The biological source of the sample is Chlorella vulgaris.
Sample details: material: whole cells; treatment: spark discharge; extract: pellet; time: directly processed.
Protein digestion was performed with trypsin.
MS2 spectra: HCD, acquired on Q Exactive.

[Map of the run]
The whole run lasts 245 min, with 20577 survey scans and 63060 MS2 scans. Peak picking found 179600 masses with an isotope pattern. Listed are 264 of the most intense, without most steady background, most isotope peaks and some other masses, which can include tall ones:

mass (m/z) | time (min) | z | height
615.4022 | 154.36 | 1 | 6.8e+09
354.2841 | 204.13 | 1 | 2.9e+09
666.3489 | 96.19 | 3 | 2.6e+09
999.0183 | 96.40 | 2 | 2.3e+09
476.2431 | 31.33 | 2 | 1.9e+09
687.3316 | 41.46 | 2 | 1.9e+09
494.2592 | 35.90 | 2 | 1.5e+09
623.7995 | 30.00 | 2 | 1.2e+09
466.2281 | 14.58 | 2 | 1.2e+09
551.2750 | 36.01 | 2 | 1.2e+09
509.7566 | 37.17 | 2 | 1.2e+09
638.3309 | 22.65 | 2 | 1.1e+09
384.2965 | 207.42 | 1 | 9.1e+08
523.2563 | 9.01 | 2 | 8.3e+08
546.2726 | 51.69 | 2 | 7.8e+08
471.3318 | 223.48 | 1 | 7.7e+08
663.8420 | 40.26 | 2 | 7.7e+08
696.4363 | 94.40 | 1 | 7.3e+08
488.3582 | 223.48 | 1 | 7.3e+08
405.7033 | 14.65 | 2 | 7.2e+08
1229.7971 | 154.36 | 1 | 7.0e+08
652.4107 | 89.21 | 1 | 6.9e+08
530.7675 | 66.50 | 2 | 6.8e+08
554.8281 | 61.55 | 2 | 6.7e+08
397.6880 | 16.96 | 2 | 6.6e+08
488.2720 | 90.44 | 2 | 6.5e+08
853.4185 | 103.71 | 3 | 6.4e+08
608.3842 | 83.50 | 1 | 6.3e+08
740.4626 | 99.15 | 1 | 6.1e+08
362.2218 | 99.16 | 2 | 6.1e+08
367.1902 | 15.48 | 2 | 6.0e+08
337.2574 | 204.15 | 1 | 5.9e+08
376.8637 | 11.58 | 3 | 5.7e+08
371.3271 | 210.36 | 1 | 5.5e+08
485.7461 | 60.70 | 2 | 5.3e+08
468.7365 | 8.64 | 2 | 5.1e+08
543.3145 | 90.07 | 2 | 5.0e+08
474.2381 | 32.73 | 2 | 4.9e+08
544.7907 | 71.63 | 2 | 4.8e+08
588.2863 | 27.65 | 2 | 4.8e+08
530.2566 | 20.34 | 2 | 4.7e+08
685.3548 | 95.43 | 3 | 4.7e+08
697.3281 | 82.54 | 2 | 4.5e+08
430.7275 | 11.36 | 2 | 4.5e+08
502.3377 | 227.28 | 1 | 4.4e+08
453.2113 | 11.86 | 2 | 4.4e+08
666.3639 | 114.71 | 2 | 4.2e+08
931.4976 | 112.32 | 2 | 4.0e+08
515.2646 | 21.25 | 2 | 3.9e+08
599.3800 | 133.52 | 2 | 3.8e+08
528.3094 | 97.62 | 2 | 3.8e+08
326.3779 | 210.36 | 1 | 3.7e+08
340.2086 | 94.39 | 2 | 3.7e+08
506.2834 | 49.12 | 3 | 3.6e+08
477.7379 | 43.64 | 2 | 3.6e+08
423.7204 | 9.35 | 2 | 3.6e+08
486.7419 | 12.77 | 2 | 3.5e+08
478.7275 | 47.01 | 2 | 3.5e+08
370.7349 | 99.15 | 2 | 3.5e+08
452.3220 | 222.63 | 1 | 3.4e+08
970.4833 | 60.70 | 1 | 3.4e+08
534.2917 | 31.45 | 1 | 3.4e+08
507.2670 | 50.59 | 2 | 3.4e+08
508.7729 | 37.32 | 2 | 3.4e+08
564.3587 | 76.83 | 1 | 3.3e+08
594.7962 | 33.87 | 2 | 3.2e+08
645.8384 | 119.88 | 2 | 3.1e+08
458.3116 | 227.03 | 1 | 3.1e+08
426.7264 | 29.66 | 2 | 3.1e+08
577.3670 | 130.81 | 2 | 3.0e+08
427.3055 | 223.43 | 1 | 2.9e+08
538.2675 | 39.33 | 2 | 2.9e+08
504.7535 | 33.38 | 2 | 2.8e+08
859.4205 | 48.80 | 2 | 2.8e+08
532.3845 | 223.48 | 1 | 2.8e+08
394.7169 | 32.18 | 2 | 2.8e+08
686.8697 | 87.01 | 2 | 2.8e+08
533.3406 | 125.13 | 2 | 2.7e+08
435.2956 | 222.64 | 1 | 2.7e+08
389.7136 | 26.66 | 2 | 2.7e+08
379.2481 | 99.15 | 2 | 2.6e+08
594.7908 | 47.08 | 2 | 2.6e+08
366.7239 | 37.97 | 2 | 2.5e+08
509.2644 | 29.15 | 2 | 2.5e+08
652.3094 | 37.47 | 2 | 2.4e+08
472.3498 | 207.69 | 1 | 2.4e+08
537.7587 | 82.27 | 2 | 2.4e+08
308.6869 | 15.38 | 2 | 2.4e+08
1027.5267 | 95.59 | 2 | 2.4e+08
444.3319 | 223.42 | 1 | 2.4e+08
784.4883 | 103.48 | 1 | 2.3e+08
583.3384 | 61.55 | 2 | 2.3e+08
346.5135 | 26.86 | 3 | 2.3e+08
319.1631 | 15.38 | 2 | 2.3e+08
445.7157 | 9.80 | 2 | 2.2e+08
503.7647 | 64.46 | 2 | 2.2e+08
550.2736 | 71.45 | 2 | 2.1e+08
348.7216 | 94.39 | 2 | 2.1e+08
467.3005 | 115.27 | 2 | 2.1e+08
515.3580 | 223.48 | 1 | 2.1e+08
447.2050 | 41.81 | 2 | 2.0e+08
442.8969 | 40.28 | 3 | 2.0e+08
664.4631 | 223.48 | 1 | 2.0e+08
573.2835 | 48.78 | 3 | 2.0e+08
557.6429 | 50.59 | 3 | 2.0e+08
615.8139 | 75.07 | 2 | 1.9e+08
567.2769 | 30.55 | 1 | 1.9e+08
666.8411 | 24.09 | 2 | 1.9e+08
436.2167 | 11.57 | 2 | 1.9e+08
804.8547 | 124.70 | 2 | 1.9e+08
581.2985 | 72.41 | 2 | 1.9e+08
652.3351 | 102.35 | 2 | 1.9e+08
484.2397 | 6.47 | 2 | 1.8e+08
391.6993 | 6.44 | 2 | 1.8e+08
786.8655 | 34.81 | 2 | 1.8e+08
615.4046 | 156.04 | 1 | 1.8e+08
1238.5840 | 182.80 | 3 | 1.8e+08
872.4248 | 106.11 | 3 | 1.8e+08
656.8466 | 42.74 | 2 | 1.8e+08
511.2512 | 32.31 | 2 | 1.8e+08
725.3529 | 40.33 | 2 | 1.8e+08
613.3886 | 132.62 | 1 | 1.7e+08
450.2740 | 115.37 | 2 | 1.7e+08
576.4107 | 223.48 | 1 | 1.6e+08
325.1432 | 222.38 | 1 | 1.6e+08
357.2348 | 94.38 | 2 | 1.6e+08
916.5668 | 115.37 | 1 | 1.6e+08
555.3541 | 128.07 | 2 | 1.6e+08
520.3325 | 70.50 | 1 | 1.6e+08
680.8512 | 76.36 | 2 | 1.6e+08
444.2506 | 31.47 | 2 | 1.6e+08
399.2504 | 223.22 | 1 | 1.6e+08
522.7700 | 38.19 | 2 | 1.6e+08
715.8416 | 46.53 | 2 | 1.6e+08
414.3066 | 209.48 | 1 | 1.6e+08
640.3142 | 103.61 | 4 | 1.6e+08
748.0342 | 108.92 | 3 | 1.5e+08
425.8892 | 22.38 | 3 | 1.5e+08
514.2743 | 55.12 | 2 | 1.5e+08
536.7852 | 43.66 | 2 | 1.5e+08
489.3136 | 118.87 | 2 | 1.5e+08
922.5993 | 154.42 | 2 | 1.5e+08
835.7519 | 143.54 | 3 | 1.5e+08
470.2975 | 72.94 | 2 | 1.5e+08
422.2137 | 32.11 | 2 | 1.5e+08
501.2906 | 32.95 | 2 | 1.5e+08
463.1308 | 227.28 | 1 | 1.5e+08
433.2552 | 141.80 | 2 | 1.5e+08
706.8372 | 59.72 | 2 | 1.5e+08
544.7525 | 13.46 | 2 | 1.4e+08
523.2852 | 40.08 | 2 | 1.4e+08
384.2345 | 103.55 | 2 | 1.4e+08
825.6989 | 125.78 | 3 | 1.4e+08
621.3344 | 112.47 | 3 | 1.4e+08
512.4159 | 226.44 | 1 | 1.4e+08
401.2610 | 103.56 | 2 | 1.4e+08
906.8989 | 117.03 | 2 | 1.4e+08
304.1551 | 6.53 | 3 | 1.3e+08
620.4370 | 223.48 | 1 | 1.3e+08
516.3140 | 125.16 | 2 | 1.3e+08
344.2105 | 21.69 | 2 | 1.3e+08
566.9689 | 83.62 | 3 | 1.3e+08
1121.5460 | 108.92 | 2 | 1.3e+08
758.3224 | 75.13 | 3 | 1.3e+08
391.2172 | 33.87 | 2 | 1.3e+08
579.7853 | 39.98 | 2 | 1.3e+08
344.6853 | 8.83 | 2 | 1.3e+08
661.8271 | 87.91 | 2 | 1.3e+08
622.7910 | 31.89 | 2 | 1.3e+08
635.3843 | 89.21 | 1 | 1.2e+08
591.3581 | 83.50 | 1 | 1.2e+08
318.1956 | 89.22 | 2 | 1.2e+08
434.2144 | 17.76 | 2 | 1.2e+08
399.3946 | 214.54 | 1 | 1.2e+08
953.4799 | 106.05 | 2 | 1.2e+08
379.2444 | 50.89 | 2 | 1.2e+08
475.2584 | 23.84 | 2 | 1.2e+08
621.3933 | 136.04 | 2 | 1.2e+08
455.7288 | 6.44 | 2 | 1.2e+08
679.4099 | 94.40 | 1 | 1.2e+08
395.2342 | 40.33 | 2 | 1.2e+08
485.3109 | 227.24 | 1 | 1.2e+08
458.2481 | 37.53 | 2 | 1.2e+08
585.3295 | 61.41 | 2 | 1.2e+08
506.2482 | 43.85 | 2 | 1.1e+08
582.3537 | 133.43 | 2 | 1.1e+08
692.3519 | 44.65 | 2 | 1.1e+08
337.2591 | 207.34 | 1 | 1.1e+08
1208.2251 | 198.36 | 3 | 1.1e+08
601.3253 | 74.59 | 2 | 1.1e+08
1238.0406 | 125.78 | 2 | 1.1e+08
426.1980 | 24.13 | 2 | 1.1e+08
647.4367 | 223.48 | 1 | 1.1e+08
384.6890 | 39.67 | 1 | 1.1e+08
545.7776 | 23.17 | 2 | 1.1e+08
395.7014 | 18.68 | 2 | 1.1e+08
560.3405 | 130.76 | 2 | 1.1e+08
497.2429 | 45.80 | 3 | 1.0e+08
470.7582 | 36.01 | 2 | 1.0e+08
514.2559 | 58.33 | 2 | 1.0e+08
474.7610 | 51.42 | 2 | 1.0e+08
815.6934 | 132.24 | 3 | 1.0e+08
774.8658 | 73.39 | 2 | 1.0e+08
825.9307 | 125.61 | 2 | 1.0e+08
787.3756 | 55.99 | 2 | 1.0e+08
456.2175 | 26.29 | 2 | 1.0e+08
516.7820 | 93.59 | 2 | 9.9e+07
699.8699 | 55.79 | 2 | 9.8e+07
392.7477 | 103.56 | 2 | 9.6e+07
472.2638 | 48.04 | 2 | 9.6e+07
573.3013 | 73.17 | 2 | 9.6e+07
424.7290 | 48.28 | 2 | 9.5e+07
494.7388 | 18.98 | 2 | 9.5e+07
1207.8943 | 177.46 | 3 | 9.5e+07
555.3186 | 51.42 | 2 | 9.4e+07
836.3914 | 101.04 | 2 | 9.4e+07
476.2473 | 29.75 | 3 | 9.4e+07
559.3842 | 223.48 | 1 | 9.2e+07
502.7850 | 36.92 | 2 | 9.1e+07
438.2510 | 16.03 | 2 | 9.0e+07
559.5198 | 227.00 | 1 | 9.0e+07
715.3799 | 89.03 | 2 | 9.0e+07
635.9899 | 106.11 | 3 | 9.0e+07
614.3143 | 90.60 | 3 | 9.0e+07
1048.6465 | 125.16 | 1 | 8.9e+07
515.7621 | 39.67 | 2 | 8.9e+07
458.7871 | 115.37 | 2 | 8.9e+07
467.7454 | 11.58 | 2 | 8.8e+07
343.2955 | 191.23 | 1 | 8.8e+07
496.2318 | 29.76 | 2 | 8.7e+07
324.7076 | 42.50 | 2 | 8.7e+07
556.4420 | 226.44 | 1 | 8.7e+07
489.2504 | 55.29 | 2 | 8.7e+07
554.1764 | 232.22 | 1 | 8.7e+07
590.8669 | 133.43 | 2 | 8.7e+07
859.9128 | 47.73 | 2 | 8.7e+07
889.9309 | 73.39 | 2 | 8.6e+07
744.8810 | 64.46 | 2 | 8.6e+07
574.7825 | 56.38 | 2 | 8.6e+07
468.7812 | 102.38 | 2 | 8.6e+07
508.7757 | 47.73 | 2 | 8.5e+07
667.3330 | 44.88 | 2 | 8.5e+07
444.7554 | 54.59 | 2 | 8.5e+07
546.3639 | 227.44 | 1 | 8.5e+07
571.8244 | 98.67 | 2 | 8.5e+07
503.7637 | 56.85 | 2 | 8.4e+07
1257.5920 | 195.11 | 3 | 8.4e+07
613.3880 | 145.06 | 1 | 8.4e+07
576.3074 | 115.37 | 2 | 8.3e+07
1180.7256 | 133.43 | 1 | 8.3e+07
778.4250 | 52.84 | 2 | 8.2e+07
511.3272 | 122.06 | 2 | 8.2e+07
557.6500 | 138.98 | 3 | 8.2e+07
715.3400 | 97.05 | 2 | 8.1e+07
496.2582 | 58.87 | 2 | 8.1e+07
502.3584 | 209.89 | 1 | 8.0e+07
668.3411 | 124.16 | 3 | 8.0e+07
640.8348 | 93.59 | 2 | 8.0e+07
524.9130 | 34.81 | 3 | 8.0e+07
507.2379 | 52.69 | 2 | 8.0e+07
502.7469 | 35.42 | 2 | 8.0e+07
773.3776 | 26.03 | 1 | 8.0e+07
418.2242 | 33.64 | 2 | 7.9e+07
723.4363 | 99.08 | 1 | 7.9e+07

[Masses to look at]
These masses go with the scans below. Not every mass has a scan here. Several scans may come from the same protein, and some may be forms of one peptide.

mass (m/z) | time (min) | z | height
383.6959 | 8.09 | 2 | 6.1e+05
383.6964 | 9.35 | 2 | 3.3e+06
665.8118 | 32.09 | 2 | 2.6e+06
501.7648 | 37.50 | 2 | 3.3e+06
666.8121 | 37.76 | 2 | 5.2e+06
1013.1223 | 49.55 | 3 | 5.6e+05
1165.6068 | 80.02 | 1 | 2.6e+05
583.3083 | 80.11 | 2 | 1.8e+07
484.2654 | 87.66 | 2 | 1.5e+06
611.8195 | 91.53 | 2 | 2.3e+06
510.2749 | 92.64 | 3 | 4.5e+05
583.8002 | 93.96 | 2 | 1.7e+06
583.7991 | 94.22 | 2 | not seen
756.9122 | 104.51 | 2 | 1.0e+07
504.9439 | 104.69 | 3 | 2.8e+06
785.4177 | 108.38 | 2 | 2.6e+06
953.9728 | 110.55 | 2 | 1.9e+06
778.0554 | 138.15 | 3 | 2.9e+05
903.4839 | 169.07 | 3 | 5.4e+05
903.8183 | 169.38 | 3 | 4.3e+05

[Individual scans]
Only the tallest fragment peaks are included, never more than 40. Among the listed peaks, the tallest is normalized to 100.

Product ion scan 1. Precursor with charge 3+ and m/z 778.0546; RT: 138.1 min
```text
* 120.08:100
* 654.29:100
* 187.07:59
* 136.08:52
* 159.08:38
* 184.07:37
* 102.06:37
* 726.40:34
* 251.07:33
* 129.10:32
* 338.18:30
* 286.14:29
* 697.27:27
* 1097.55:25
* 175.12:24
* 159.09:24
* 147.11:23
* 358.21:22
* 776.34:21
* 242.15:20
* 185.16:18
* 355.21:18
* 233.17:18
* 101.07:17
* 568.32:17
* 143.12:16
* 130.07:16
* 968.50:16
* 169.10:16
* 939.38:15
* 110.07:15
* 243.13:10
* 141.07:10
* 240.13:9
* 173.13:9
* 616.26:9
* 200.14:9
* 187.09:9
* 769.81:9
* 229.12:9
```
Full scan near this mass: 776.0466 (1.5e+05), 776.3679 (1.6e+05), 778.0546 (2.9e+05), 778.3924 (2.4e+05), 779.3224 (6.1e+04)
Candidate peptides: {"GEVLELVIQNLNANSNNGDYR": "50%"}
Source protein: Laccase (D9Q98_003623, A0A9D4YZ51), if the peptide is right
Assignments: 101.07 -> imm. Q, 102.06 -> imm. E, 136.08 -> imm. Y, 159.08 -> a2, 175.12 -> y1, 187.07 -> b2, 286.14 -> b3, 338.18 -> y2

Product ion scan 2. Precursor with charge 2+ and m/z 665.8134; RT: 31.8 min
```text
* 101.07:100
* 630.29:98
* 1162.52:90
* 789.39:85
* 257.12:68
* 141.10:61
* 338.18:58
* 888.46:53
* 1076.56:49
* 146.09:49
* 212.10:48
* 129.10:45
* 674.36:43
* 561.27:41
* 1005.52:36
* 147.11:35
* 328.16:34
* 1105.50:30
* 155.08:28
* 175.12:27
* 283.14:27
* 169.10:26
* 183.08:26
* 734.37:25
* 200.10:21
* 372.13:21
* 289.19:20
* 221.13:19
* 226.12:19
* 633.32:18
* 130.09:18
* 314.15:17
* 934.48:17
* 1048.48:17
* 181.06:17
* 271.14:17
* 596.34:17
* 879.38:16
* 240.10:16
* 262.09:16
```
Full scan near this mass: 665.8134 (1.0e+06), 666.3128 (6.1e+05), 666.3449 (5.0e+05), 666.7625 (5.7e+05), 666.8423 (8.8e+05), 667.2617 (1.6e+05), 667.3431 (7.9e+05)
Candidate peptides: {"APGGC(cam)VDINSGQR": "99%"}
Source protein: Laccase (D9Q98_003623, A0A9D4YZ51)
Assignments: 101.07 -> imm. Q, 141.10 -> a2, 155.08 -> int. PG, 169.10 -> b2, 175.12 -> y1, 212.10 -> int. PGG, 226.12 -> b3, 283.14 -> b4, 372.13 -> int. PGGC(cam), 561.27 -> y5, 630.29 -> y12(2+), 674.36 -> y6, 789.39 -> y7, 888.46 -> y8, 1048.48 -> y9, 1105.50 -> y10, 1162.52 -> y11

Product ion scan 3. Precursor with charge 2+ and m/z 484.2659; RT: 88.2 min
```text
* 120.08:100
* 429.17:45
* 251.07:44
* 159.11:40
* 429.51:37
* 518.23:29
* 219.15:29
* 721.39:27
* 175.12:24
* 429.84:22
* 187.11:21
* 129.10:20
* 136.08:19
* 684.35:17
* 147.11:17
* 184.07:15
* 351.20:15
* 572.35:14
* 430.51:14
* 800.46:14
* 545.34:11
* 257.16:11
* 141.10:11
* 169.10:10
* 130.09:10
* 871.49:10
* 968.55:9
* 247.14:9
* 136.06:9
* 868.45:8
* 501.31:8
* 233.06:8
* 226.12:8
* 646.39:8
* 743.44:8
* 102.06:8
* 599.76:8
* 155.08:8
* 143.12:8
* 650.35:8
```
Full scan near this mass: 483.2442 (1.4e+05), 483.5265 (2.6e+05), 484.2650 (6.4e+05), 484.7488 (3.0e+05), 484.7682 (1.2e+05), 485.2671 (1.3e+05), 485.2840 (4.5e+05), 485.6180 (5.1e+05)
Candidate peptides: {"VFAALDGFK": "99%"}
Source protein: 30S ribosomal protein S20, chloroplastic (D9Q98_006353, A0A9D4YUZ7)
Assignments: 120.08 -> imm. F, 129.10 -> y1-18, 130.09 -> y1-17, 147.11 -> y1, 219.15 -> a2, 247.14 -> b2, 351.20 -> y3, 650.35 -> y6, 721.39 -> y7, 868.45 -> y8

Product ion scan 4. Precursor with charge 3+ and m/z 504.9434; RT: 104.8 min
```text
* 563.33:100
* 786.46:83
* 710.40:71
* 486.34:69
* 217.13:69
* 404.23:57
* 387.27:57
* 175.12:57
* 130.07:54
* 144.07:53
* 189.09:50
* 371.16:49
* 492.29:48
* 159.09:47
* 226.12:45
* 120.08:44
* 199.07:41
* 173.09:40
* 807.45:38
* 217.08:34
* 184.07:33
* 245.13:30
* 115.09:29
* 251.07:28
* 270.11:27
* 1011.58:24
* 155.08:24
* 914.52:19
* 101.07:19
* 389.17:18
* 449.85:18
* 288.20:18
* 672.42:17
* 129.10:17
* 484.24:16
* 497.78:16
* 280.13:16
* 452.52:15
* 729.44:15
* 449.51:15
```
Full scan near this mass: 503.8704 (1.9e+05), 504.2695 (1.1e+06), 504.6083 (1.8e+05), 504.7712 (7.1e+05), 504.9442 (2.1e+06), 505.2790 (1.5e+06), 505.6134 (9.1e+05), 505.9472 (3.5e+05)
Candidate peptides: {"DTATLPQGGWVVIR": "99%"}
Source protein: Laccase (D9Q98_003623, A0A9D4YZ51)
Assignments: 101.07 -> imm. Q, 155.08 -> int. TA-18, 159.09 -> imm. W, 173.09 -> int. TA, 175.12 -> y1, 189.09 -> a2, 199.07 -> b2-18, 217.08 -> b2, 226.12 -> int. PQ, 270.11 -> b3-18, 288.20 -> y2, 371.16 -> b4-18, 387.27 -> y3, 389.17 -> b4, 484.24 -> b5-18, 486.34 -> y4, 497.78 -> y9-17(2+), 672.42 -> y5, 729.44 -> y6, 786.46 -> y7, 914.52 -> y8, 1011.58 -> y9

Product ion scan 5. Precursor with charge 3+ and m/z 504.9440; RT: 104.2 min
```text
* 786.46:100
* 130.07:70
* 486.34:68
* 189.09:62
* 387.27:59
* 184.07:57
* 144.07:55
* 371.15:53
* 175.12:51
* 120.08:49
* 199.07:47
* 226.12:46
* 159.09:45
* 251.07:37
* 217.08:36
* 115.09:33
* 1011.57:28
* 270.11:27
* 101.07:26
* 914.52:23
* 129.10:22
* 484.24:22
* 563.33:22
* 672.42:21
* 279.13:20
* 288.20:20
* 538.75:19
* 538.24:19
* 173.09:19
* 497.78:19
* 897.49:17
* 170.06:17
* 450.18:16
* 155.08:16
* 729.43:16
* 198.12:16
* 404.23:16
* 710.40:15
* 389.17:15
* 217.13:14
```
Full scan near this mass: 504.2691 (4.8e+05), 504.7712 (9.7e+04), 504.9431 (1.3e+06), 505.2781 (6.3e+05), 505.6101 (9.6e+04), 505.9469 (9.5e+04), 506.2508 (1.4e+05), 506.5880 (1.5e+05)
Same precursor as scan 4. Recurring here: scan 4's y2, y3, y4, y5, y6, y7, y8 and y9.
Candidate peptides: {"DTATLPQGGWVVIR": "99%"}
Source protein: Laccase (D9Q98_003623, A0A9D4YZ51)
Assignments: 101.07 -> imm. Q, 155.08 -> int. TA-18, 159.09 -> imm. W, 173.09 -> int. TA, 175.12 -> y1, 189.09 -> a2, 198.12 -> int. PQ-28, 199.07 -> b2-18, 217.08 -> b2, 226.12 -> int. PQ, 270.11 -> b3-18, 288.20 -> y2, 371.15 -> b4-18, 387.27 -> y3, 389.17 -> b4, 484.24 -> b5-18, 486.34 -> y4, 497.78 -> y9-17(2+), 672.42 -> y5, 729.43 -> y6, 786.46 -> y7, 897.49 -> y8-17, 914.52 -> y8, 1011.57 -> y9

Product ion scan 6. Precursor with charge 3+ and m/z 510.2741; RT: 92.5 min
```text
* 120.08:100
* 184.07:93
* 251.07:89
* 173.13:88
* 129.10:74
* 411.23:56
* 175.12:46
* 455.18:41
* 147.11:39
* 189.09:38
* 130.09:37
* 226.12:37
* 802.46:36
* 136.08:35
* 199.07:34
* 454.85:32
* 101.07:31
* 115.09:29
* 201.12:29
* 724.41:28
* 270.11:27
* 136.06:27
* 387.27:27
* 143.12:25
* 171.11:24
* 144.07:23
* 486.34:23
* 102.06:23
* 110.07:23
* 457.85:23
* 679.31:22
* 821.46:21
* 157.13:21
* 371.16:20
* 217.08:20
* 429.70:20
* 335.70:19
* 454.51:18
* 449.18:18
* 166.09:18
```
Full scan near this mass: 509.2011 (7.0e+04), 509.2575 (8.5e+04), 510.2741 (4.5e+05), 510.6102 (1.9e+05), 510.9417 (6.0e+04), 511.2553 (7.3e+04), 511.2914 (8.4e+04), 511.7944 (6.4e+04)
Candidate peptides: {"DTATLPQGGW(ox)VVIR": "40%"}
Source protein: Laccase (D9Q98_003623, A0A9D4YZ51), if the peptide is right
Assignments: 101.07 -> imm. Q, 175.12 -> y1, 189.09 -> a2, 199.07 -> b2-18, 217.08 -> b2, 270.11 -> b3-18, 371.16 -> b4-18, 387.27 -> y3, 486.34 -> y4, 802.46 -> y7

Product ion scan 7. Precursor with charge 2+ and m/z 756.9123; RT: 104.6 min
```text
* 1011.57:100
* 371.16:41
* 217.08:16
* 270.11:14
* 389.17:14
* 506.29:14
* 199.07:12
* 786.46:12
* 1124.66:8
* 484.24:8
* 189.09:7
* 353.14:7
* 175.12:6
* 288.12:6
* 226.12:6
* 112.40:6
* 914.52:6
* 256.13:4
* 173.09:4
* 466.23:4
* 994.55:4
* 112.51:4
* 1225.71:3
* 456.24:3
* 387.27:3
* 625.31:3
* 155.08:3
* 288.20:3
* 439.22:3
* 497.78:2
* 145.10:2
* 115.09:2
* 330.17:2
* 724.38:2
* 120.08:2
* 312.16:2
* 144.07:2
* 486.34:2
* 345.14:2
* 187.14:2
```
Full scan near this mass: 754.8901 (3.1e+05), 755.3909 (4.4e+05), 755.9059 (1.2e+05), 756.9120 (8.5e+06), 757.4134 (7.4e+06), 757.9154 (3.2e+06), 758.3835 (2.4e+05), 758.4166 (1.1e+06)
The same neutral mass as scan 5, in a different charge state and at about the same time. The peaks in common include scan 5's b4, y1, y2, y3, y4, y7, y8 and y9.
Candidate peptides: {"DTATLPQGGWVVIR": "99%"}
Source protein: Laccase (D9Q98_003623, A0A9D4YZ51)
Assignments: 145.10 -> int. TA-28, 155.08 -> int. TA-18, 173.09 -> int. TA, 175.12 -> y1, 189.09 -> a2, 199.07 -> b2-18, 217.08 -> b2, 226.12 -> int. PQ, 270.11 -> b3-18, 288.12 -> b3, 288.20 -> y2, 371.16 -> b4-18, 387.27 -> y3, 389.17 -> b4, 484.24 -> b5-18, 486.34 -> y4, 497.78 -> y9-17(2+), 506.29 -> y9(2+), 625.31 -> int. PQGGWV, 786.46 -> y7, 914.52 -> y8, 994.55 -> y9-17, 1011.57 -> y9, 1124.66 -> y10, 1225.71 -> y11

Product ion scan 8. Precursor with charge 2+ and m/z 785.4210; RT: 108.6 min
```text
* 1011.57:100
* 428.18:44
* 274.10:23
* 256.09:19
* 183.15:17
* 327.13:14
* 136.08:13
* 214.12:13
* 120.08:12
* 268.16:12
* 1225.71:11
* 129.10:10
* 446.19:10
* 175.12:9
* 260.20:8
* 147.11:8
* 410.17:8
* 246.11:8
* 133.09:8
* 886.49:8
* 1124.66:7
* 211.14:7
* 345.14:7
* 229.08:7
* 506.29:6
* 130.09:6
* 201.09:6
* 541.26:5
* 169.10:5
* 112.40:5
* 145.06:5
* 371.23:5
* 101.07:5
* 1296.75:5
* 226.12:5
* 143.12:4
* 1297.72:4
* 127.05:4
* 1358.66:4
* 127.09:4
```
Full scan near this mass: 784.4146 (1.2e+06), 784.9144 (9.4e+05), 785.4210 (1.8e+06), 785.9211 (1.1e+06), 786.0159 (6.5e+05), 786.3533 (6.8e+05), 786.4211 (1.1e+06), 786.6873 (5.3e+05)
Candidate peptides: {"(cam)-DTATLPQGGWVVIR": "35%"}
Source protein: Laccase (D9Q98_003623, A0A9D4YZ51), if the peptide is right
Assignments: 101.07 -> imm. Q, 145.06 -> a1, 175.12 -> y1, 183.15 -> int. LP-28, 211.14 -> int. LP, 226.12 -> int. PQ, 246.11 -> a2, 256.09 -> b2-18, 274.10 -> b2, 327.13 -> b3-18, 345.14 -> b3, 428.18 -> b4-18, 446.19 -> b4, 506.29 -> y9(2+), 541.26 -> b5-18, 1011.57 -> y9, 1124.66 -> y10, 1225.71 -> y11, 1296.75 -> y12

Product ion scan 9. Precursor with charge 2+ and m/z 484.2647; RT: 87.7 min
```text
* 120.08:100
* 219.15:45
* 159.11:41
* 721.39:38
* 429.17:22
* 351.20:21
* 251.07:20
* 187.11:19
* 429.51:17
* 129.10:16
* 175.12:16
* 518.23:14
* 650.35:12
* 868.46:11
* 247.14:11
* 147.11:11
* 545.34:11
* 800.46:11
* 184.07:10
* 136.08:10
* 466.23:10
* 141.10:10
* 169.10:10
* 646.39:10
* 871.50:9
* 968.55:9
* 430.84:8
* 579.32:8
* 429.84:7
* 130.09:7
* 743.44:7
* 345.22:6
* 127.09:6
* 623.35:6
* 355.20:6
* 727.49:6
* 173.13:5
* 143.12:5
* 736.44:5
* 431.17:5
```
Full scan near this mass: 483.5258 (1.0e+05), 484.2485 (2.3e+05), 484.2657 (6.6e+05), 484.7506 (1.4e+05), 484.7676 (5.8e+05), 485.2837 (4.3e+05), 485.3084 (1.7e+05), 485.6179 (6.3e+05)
The same precursor as scan 3. Shared peaks include that scan's b2, y1, y3, y6, y7 and y8.
Candidate peptides: {"VFAALDGFK": "99%"}
Source protein: 30S ribosomal protein S20, chloroplastic (D9Q98_006353, A0A9D4YUZ7)
Assignments: 120.08 -> imm. F, 129.10 -> y1-18, 130.09 -> y1-17, 147.11 -> y1, 219.15 -> a2, 247.14 -> b2, 351.20 -> y3, 466.23 -> y4, 579.32 -> y5, 650.35 -> y6, 721.39 -> y7, 868.46 -> y8

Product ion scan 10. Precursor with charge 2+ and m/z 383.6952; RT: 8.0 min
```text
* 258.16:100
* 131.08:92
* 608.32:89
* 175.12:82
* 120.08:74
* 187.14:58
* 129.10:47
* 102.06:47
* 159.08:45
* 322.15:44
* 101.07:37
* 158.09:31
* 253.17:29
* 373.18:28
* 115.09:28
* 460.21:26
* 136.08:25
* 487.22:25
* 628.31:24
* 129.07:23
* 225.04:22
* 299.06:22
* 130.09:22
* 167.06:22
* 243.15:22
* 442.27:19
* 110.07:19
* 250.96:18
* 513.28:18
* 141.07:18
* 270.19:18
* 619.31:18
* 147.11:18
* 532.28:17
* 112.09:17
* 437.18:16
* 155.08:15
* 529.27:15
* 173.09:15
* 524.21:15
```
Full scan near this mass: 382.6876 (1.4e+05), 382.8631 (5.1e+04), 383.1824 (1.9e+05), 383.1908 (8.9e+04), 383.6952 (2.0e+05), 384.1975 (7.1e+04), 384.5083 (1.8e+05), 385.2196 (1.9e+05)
Candidate peptides: {"SAGGGVYR": "80%"}
Source protein: Laccase (D9Q98_003623, A0A9D4YZ51), if the peptide is right
Assignments: 112.09 -> imm. R-17, 131.08 -> a2, 136.08 -> imm. Y, 141.07 -> b2-18, 158.09 -> y1-17, 159.08 -> b2, 175.12 -> y1, 608.32 -> y6

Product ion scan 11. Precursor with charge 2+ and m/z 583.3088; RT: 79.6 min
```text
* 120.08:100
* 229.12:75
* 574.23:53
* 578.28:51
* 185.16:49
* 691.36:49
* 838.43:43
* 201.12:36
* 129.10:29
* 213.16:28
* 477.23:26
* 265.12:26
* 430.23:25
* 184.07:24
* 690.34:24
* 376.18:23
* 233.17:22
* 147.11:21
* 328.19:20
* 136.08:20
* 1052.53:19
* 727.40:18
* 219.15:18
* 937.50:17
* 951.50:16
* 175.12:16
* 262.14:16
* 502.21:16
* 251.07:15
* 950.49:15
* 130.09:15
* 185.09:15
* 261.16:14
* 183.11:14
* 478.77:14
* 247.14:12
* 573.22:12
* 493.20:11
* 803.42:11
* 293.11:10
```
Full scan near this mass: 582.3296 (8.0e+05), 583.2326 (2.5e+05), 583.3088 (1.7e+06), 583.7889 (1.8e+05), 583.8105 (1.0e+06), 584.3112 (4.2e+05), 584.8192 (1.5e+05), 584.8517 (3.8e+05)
Candidate peptides: {"IDVFLTTNDK": "99%"}
Source protein: Laccase (D9Q98_003623, A0A9D4YZ51)
Assignments: 120.08 -> imm. F, 129.10 -> y1-18, 130.09 -> y1-17, 147.11 -> y1, 201.12 -> a2, 219.15 -> int. VF-28, 229.12 -> b2, 233.17 -> int. FL-28, 247.14 -> int. VF, 261.16 -> int. FL, 262.14 -> y2, 328.19 -> b3, 376.18 -> y3, 430.23 -> int. LTTN, 477.23 -> y4, 578.28 -> y5, 691.36 -> y6, 838.43 -> y7, 937.50 -> y8, 1052.53 -> y9

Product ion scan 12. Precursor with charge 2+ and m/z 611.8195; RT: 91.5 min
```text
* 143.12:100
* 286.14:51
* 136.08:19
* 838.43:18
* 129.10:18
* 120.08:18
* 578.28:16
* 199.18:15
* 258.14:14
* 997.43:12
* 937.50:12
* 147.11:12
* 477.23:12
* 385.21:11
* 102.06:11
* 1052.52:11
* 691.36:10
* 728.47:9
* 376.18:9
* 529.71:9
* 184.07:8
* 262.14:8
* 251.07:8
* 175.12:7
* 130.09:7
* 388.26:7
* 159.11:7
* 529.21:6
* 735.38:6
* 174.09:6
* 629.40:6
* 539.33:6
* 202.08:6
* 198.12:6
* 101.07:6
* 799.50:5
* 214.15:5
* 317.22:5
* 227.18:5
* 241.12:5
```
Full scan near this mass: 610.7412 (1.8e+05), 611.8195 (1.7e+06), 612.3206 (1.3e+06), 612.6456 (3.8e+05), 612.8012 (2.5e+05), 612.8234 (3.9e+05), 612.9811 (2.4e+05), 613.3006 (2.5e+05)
Against scan 11, the neutral mass is about 57.02 Da heavier. The peaks in common include that scan's y2, y3, y4, y5, y6, y7, y8 and y9. Moved by the same mass: scan 11's b2 to 286.14, b3 to 385.21.
Candidate peptides: {"(cam)-IDVFLTTNDK": "85%"}
Source protein: Laccase (D9Q98_003623, A0A9D4YZ51)
Assignments: 120.08 -> imm. F, 129.10 -> y1-18, 130.09 -> y1-17, 143.12 -> a1, 147.11 -> y1, 258.14 -> a2, 262.14 -> y2, 286.14 -> b2, 376.18 -> y3, 385.21 -> b3, 477.23 -> y4, 578.28 -> y5, 691.36 -> y6, 838.43 -> y7, 937.50 -> y8, 1052.52 -> y9

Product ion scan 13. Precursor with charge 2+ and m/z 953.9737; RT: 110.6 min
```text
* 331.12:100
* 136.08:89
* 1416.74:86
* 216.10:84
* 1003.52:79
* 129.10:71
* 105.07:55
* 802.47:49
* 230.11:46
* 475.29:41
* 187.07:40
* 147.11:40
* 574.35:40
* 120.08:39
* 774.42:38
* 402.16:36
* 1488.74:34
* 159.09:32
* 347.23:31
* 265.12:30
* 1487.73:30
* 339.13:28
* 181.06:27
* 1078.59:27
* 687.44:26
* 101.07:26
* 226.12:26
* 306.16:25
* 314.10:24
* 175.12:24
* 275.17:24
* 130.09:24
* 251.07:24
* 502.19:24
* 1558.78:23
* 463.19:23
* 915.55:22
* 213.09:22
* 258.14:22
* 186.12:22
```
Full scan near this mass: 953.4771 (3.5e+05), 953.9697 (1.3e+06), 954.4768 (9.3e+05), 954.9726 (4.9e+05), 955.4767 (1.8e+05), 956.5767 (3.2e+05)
Candidate peptides: {"WFEENVVPASLYNKPN": "50%"}
Source protein: Laccase (D9Q98_003623, A0A9D4YZ51), if the peptide is right
Assignments: 120.08 -> imm. F, 136.08 -> imm. Y, 159.09 -> imm. W, 213.09 -> y2-17, 230.11 -> y2, 306.16 -> a2, 463.19 -> b3, 1003.52 -> y9

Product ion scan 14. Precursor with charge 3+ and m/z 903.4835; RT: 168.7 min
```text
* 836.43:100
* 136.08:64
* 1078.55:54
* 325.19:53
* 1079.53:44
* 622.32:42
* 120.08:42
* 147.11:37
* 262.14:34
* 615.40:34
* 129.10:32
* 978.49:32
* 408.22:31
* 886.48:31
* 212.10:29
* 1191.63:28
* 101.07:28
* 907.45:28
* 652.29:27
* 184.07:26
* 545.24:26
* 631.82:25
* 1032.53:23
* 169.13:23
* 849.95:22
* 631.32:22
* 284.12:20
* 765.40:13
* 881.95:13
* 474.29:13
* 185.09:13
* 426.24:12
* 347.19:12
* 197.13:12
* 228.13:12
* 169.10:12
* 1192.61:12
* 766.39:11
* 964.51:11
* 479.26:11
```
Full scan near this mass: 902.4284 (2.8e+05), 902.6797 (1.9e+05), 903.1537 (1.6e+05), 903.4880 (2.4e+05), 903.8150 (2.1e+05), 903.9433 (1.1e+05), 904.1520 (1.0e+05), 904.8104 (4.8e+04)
Candidate peptides: {"AAPPAAEADLAPVQTLINQAYQVIDK at M+1": "90%"}
Source protein: 30S ribosomal protein S20, chloroplastic (D9Q98_006353, A0A9D4YUZ7)
Assignments: 101.07 -> imm. Q, 129.10 -> y1-18, 136.08 -> imm. Y, 147.11 -> y1, 262.14 -> y2, 325.19 -> int. PVQ, 408.22 -> b5, 426.24 -> int. PVQT, 474.29 -> y4, 479.26 -> b6, 765.40 -> y6, 907.45 -> b10, 964.51 -> y8, 978.49 -> b11, 1078.55 -> y9, 1191.63 -> y10

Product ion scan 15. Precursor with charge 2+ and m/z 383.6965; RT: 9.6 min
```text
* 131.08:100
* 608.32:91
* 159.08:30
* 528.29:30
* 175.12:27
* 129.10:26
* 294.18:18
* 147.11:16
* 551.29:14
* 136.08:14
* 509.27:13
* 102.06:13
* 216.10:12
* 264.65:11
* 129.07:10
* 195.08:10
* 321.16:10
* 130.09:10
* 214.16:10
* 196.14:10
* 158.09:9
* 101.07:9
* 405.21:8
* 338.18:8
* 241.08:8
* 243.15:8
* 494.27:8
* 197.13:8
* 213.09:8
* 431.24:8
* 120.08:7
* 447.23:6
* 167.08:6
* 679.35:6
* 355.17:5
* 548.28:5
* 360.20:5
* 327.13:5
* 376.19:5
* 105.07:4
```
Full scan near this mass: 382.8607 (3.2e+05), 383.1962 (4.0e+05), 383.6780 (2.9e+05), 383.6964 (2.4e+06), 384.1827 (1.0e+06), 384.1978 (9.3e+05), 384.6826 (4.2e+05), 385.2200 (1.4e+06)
Candidate peptides: {"SAGGGVYR": "99%"}
Source protein: Laccase (D9Q98_003623, A0A9D4YZ51)
Assignments: 101.07 -> int. AG-28, 129.07 -> int. AG, 131.08 -> a2, 136.08 -> imm. Y, 158.09 -> y1-17, 159.08 -> b2, 175.12 -> y1, 216.10 -> b3, 321.16 -> y2-17, 338.18 -> y2, 494.27 -> y4, 551.29 -> y5, 608.32 -> y6, 679.35 -> y7

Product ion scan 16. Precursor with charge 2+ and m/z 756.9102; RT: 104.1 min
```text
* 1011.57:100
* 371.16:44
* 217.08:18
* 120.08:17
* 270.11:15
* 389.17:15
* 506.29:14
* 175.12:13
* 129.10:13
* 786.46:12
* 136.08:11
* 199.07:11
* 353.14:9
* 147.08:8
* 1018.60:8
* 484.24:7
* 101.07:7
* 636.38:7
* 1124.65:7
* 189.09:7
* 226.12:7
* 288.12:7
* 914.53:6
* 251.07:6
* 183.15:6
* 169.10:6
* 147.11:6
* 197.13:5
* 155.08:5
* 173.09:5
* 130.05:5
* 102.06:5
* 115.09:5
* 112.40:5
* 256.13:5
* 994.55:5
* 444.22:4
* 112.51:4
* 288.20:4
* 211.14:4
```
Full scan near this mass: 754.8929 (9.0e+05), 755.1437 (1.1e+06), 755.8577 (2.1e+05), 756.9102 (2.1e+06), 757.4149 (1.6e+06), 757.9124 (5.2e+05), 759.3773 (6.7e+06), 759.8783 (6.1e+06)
Same neutral mass as scan 4, in a different charge state. Shared peaks include that scan's b2, b4, y1, y2, y7 and y9.
Candidate peptides: {"DTATLPQGGWVVIR": "99%"}
Source protein: Laccase (D9Q98_003623, A0A9D4YZ51)
Assignments: 101.07 -> imm. Q, 155.08 -> int. TA-18, 173.09 -> int. TA, 175.12 -> y1, 183.15 -> int. LP-28, 189.09 -> a2, 199.07 -> b2-18, 211.14 -> int. LP, 217.08 -> b2, 226.12 -> int. PQ, 270.11 -> b3-18, 288.12 -> b3, 288.20 -> y2, 371.16 -> b4-18, 389.17 -> b4, 484.24 -> b5-18, 506.29 -> y9(2+), 786.46 -> y7, 994.55 -> y9-17, 1011.57 -> y9, 1124.65 -> y10

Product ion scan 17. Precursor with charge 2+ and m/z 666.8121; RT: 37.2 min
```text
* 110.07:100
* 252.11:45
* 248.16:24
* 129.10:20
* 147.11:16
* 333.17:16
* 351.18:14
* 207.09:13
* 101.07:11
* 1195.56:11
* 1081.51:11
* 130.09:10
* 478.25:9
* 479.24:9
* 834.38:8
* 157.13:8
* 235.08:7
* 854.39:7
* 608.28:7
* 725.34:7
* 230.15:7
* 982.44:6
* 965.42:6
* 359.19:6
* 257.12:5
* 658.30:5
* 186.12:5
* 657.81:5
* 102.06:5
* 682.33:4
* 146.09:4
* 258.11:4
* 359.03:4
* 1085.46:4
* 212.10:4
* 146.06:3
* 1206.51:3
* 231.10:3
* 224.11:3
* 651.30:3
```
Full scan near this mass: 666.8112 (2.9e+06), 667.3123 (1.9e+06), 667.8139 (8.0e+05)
Candidate peptides: unidentified

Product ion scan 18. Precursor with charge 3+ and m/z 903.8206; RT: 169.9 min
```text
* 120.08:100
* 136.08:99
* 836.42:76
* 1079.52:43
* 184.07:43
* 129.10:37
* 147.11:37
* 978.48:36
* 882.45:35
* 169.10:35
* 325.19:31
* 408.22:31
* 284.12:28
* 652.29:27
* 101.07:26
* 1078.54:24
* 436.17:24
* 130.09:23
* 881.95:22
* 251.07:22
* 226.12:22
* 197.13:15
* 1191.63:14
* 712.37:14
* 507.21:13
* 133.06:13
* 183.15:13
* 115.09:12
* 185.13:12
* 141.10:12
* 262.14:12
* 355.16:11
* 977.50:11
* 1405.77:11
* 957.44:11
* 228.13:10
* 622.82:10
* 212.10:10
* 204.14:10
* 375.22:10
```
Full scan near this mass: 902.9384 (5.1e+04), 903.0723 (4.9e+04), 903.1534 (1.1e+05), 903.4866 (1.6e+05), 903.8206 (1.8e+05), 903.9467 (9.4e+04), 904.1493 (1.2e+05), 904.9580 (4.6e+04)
Candidate peptides: {"AAPPAAEADLAPVQTLINQAYQVIDK at M+2": "90%"}
Source protein: 30S ribosomal protein S20, chloroplastic (D9Q98_006353, A0A9D4YUZ7)
Assignments: 101.07 -> imm. Q, 115.09 -> a2, 129.10 -> y1-18, 130.09 -> y1-17, 136.08 -> imm. Y, 147.11 -> y1, 262.14 -> y2, 325.19 -> int. PVQ, 375.22 -> y3, 408.22 -> b5, 978.48 -> b11, 1078.54 -> y9, 1191.63 -> y10, 1405.77 -> y12

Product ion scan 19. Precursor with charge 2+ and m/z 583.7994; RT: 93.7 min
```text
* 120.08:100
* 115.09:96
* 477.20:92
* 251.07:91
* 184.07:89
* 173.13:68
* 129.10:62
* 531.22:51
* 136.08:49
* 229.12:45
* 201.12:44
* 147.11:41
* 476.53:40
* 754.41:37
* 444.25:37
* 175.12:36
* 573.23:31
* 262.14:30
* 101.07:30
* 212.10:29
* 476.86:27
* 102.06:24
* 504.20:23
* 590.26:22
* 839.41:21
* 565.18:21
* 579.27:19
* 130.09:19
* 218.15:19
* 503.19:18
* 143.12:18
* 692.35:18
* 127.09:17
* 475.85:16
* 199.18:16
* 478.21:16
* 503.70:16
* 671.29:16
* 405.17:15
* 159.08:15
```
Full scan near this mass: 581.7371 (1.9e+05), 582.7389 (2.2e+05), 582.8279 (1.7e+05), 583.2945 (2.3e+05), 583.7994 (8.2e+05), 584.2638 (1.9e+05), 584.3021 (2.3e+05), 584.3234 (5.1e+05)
Against scan 11, the neutral mass is about 0.98 Da heavier. Shared peaks include that scan's b2, y1 and y2. Shifted by that mass: that scan's y4 to 478.21, y5 to 579.27, y6 to 692.35, y7 to 839.41.
Candidate peptides: {"IDVFLTTN(deam)DK": "95%"}
Source protein: Laccase (D9Q98_003623, A0A9D4YZ51)
Assignments: 120.08 -> imm. F, 129.10 -> y1-18, 130.09 -> y1-17, 147.11 -> y1, 201.12 -> a2, 229.12 -> b2, 262.14 -> y2, 478.21 -> y4, 579.27 -> y5, 692.35 -> y6, 839.41 -> y7

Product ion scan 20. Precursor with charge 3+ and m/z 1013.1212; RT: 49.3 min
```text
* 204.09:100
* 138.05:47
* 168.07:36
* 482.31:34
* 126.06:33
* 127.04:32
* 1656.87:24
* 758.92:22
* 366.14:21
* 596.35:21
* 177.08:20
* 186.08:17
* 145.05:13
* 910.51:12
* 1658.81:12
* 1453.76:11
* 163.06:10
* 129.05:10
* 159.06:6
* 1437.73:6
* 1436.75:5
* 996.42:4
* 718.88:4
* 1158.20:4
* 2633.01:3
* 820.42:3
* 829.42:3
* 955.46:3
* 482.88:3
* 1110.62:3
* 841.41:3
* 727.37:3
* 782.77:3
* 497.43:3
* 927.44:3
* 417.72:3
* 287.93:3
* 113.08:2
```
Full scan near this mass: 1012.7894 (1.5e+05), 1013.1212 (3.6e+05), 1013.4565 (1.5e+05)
Candidate peptides: {"AN(HexNAc3Hex6)ASSLNTVNPPLR at M+2": "90%"}
Source protein: Laccase (D9Q98_003623, A0A9D4YZ51)
Assignments: 138.05 -> oxonium HexNAc fragment, 168.07 -> oxonium HexNAc-2H2O, 186.08 -> oxonium HexNAc-H2O, 204.09 -> oxonium HexNAc, 366.14 -> oxonium HexHexNAc, 482.31 -> y4, 596.35 -> y5, 841.41 -> b9-17, 910.51 -> y8, 955.46 -> b10-17, 1110.62 -> y10, 1453.76 -> Y0, 1656.87 -> Y1

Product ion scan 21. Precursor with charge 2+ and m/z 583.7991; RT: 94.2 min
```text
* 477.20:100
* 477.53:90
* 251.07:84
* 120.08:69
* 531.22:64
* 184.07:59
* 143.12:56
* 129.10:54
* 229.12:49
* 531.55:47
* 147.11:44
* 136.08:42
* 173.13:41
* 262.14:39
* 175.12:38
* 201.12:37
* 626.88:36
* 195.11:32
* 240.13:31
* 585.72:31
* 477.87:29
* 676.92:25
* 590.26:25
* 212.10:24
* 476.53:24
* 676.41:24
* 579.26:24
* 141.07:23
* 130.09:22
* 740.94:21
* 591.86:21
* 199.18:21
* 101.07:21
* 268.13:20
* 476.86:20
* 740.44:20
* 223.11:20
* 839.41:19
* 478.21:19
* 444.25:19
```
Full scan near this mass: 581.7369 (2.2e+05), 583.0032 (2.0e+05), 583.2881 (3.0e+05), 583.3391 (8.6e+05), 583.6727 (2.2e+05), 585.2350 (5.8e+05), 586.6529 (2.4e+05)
The same precursor as scan 19. Recurring here: scan 19's b2, y1, y2, y4, y5 and y7.
Candidate peptides: {"IDVFLTTN(deam)DK": "98%"}
Source protein: Laccase (D9Q98_003623, A0A9D4YZ51)
Assignments: 120.08 -> imm. F, 129.10 -> y1-18, 130.09 -> y1-17, 147.11 -> y1, 201.12 -> a2, 229.12 -> b2, 262.14 -> y2, 478.21 -> y4, 579.26 -> y5, 839.41 -> y7

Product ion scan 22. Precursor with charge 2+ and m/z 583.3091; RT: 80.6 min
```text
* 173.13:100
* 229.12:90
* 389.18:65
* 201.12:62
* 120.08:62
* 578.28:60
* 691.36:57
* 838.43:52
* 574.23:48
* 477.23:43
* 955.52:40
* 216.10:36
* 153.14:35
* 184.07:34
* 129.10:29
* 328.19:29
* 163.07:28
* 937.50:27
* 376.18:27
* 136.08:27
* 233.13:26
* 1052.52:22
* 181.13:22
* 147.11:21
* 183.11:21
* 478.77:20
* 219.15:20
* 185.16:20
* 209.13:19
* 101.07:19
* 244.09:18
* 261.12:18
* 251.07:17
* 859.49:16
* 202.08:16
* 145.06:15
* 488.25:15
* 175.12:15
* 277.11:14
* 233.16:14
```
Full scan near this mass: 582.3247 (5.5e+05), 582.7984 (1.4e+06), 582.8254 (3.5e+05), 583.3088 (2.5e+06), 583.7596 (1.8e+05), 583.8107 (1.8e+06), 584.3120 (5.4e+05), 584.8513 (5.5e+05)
The same precursor as scan 11. The peaks in common include that scan's y1, y3, y4, y5, y6, y7, y8 and y9.
Candidate peptides: {"IDVFLTTNDK": "99%"}
Source protein: Laccase (D9Q98_003623, A0A9D4YZ51)
Assignments: 120.08 -> imm. F, 129.10 -> y1-18, 147.11 -> y1, 201.12 -> a2, 216.10 -> int. TN, 229.12 -> b2, 328.19 -> b3, 376.18 -> y3, 477.23 -> y4, 578.28 -> y5, 691.36 -> y6, 838.43 -> y7, 937.50 -> y8, 1052.52 -> y9

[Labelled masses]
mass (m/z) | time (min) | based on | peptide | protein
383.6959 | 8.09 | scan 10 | SAGGGVYR (uncertain) | Laccase (A0A9D4YZ51), if the peptide is right
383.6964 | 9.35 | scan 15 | SAGGGVYR | Laccase (A0A9D4YZ51)
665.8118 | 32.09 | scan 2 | APGGC(cam)VDINSGQR | Laccase (A0A9D4YZ51)
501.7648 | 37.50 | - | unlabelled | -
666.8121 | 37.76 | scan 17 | unlabelled | -
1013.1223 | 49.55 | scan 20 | AN(HexNAc3Hex6)ASSLNTVNPPLR at M+2 | Laccase (A0A9D4YZ51)
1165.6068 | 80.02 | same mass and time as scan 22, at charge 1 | IDVFLTTNDK | Laccase (A0A9D4YZ51)
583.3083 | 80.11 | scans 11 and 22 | IDVFLTTNDK | Laccase (A0A9D4YZ51)
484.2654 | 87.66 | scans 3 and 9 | VFAALDGFK | 30S ribosomal protein S20, chloroplastic (A0A9D4YUZ7)
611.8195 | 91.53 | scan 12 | (cam)-IDVFLTTNDK | Laccase (A0A9D4YZ51)
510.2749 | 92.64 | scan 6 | DTATLPQGGW(ox)VVIR (only a guess) | Laccase (A0A9D4YZ51), if the peptide is right
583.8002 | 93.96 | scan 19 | IDVFLTTN(deam)DK | Laccase (A0A9D4YZ51)
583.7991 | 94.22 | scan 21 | IDVFLTTN(deam)DK | Laccase (A0A9D4YZ51)
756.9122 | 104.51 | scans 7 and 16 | DTATLPQGGWVVIR | Laccase (A0A9D4YZ51)
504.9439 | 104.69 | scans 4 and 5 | DTATLPQGGWVVIR | Laccase (A0A9D4YZ51)
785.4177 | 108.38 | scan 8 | (cam)-DTATLPQGGWVVIR (only a guess) | Laccase (A0A9D4YZ51), if the peptide is right
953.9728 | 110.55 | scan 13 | WFEENVVPASLYNKPN (only a guess) | Laccase (A0A9D4YZ51), if the peptide is right
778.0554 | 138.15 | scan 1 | GEVLELVIQNLNANSNNGDYR (uncertain) | Laccase (A0A9D4YZ51), if the peptide is right
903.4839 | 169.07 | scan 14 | AAPPAAEADLAPVQTLINQAYQVIDK at M+1 | 30S ribosomal protein S20, chloroplastic (A0A9D4YUZ7)
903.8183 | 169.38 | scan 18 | AAPPAAEADLAPVQTLINQAYQVIDK at M+2 | 30S ribosomal protein S20, chloroplastic (A0A9D4YUZ7)

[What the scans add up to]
- Scans 2, 4, 5, 7, 11, 12, 15, 16, 19, 20, 21 and 22: 5 peptides of Laccase (D9Q98_003623, A0A9D4YZ51). These scans cover residues 351-363, 440-447, 536-545 and 622-649 of its 727 residues. Scans 1, 6, 8, 10 and 13 may belong here too.
- Scans 3, 9, 14 and 18: 2 peptides of 30S ribosomal protein S20, chloroplastic (D9Q98_006353, A0A9D4YUZ7). These scans cover residues 80-114 of its 154 residues.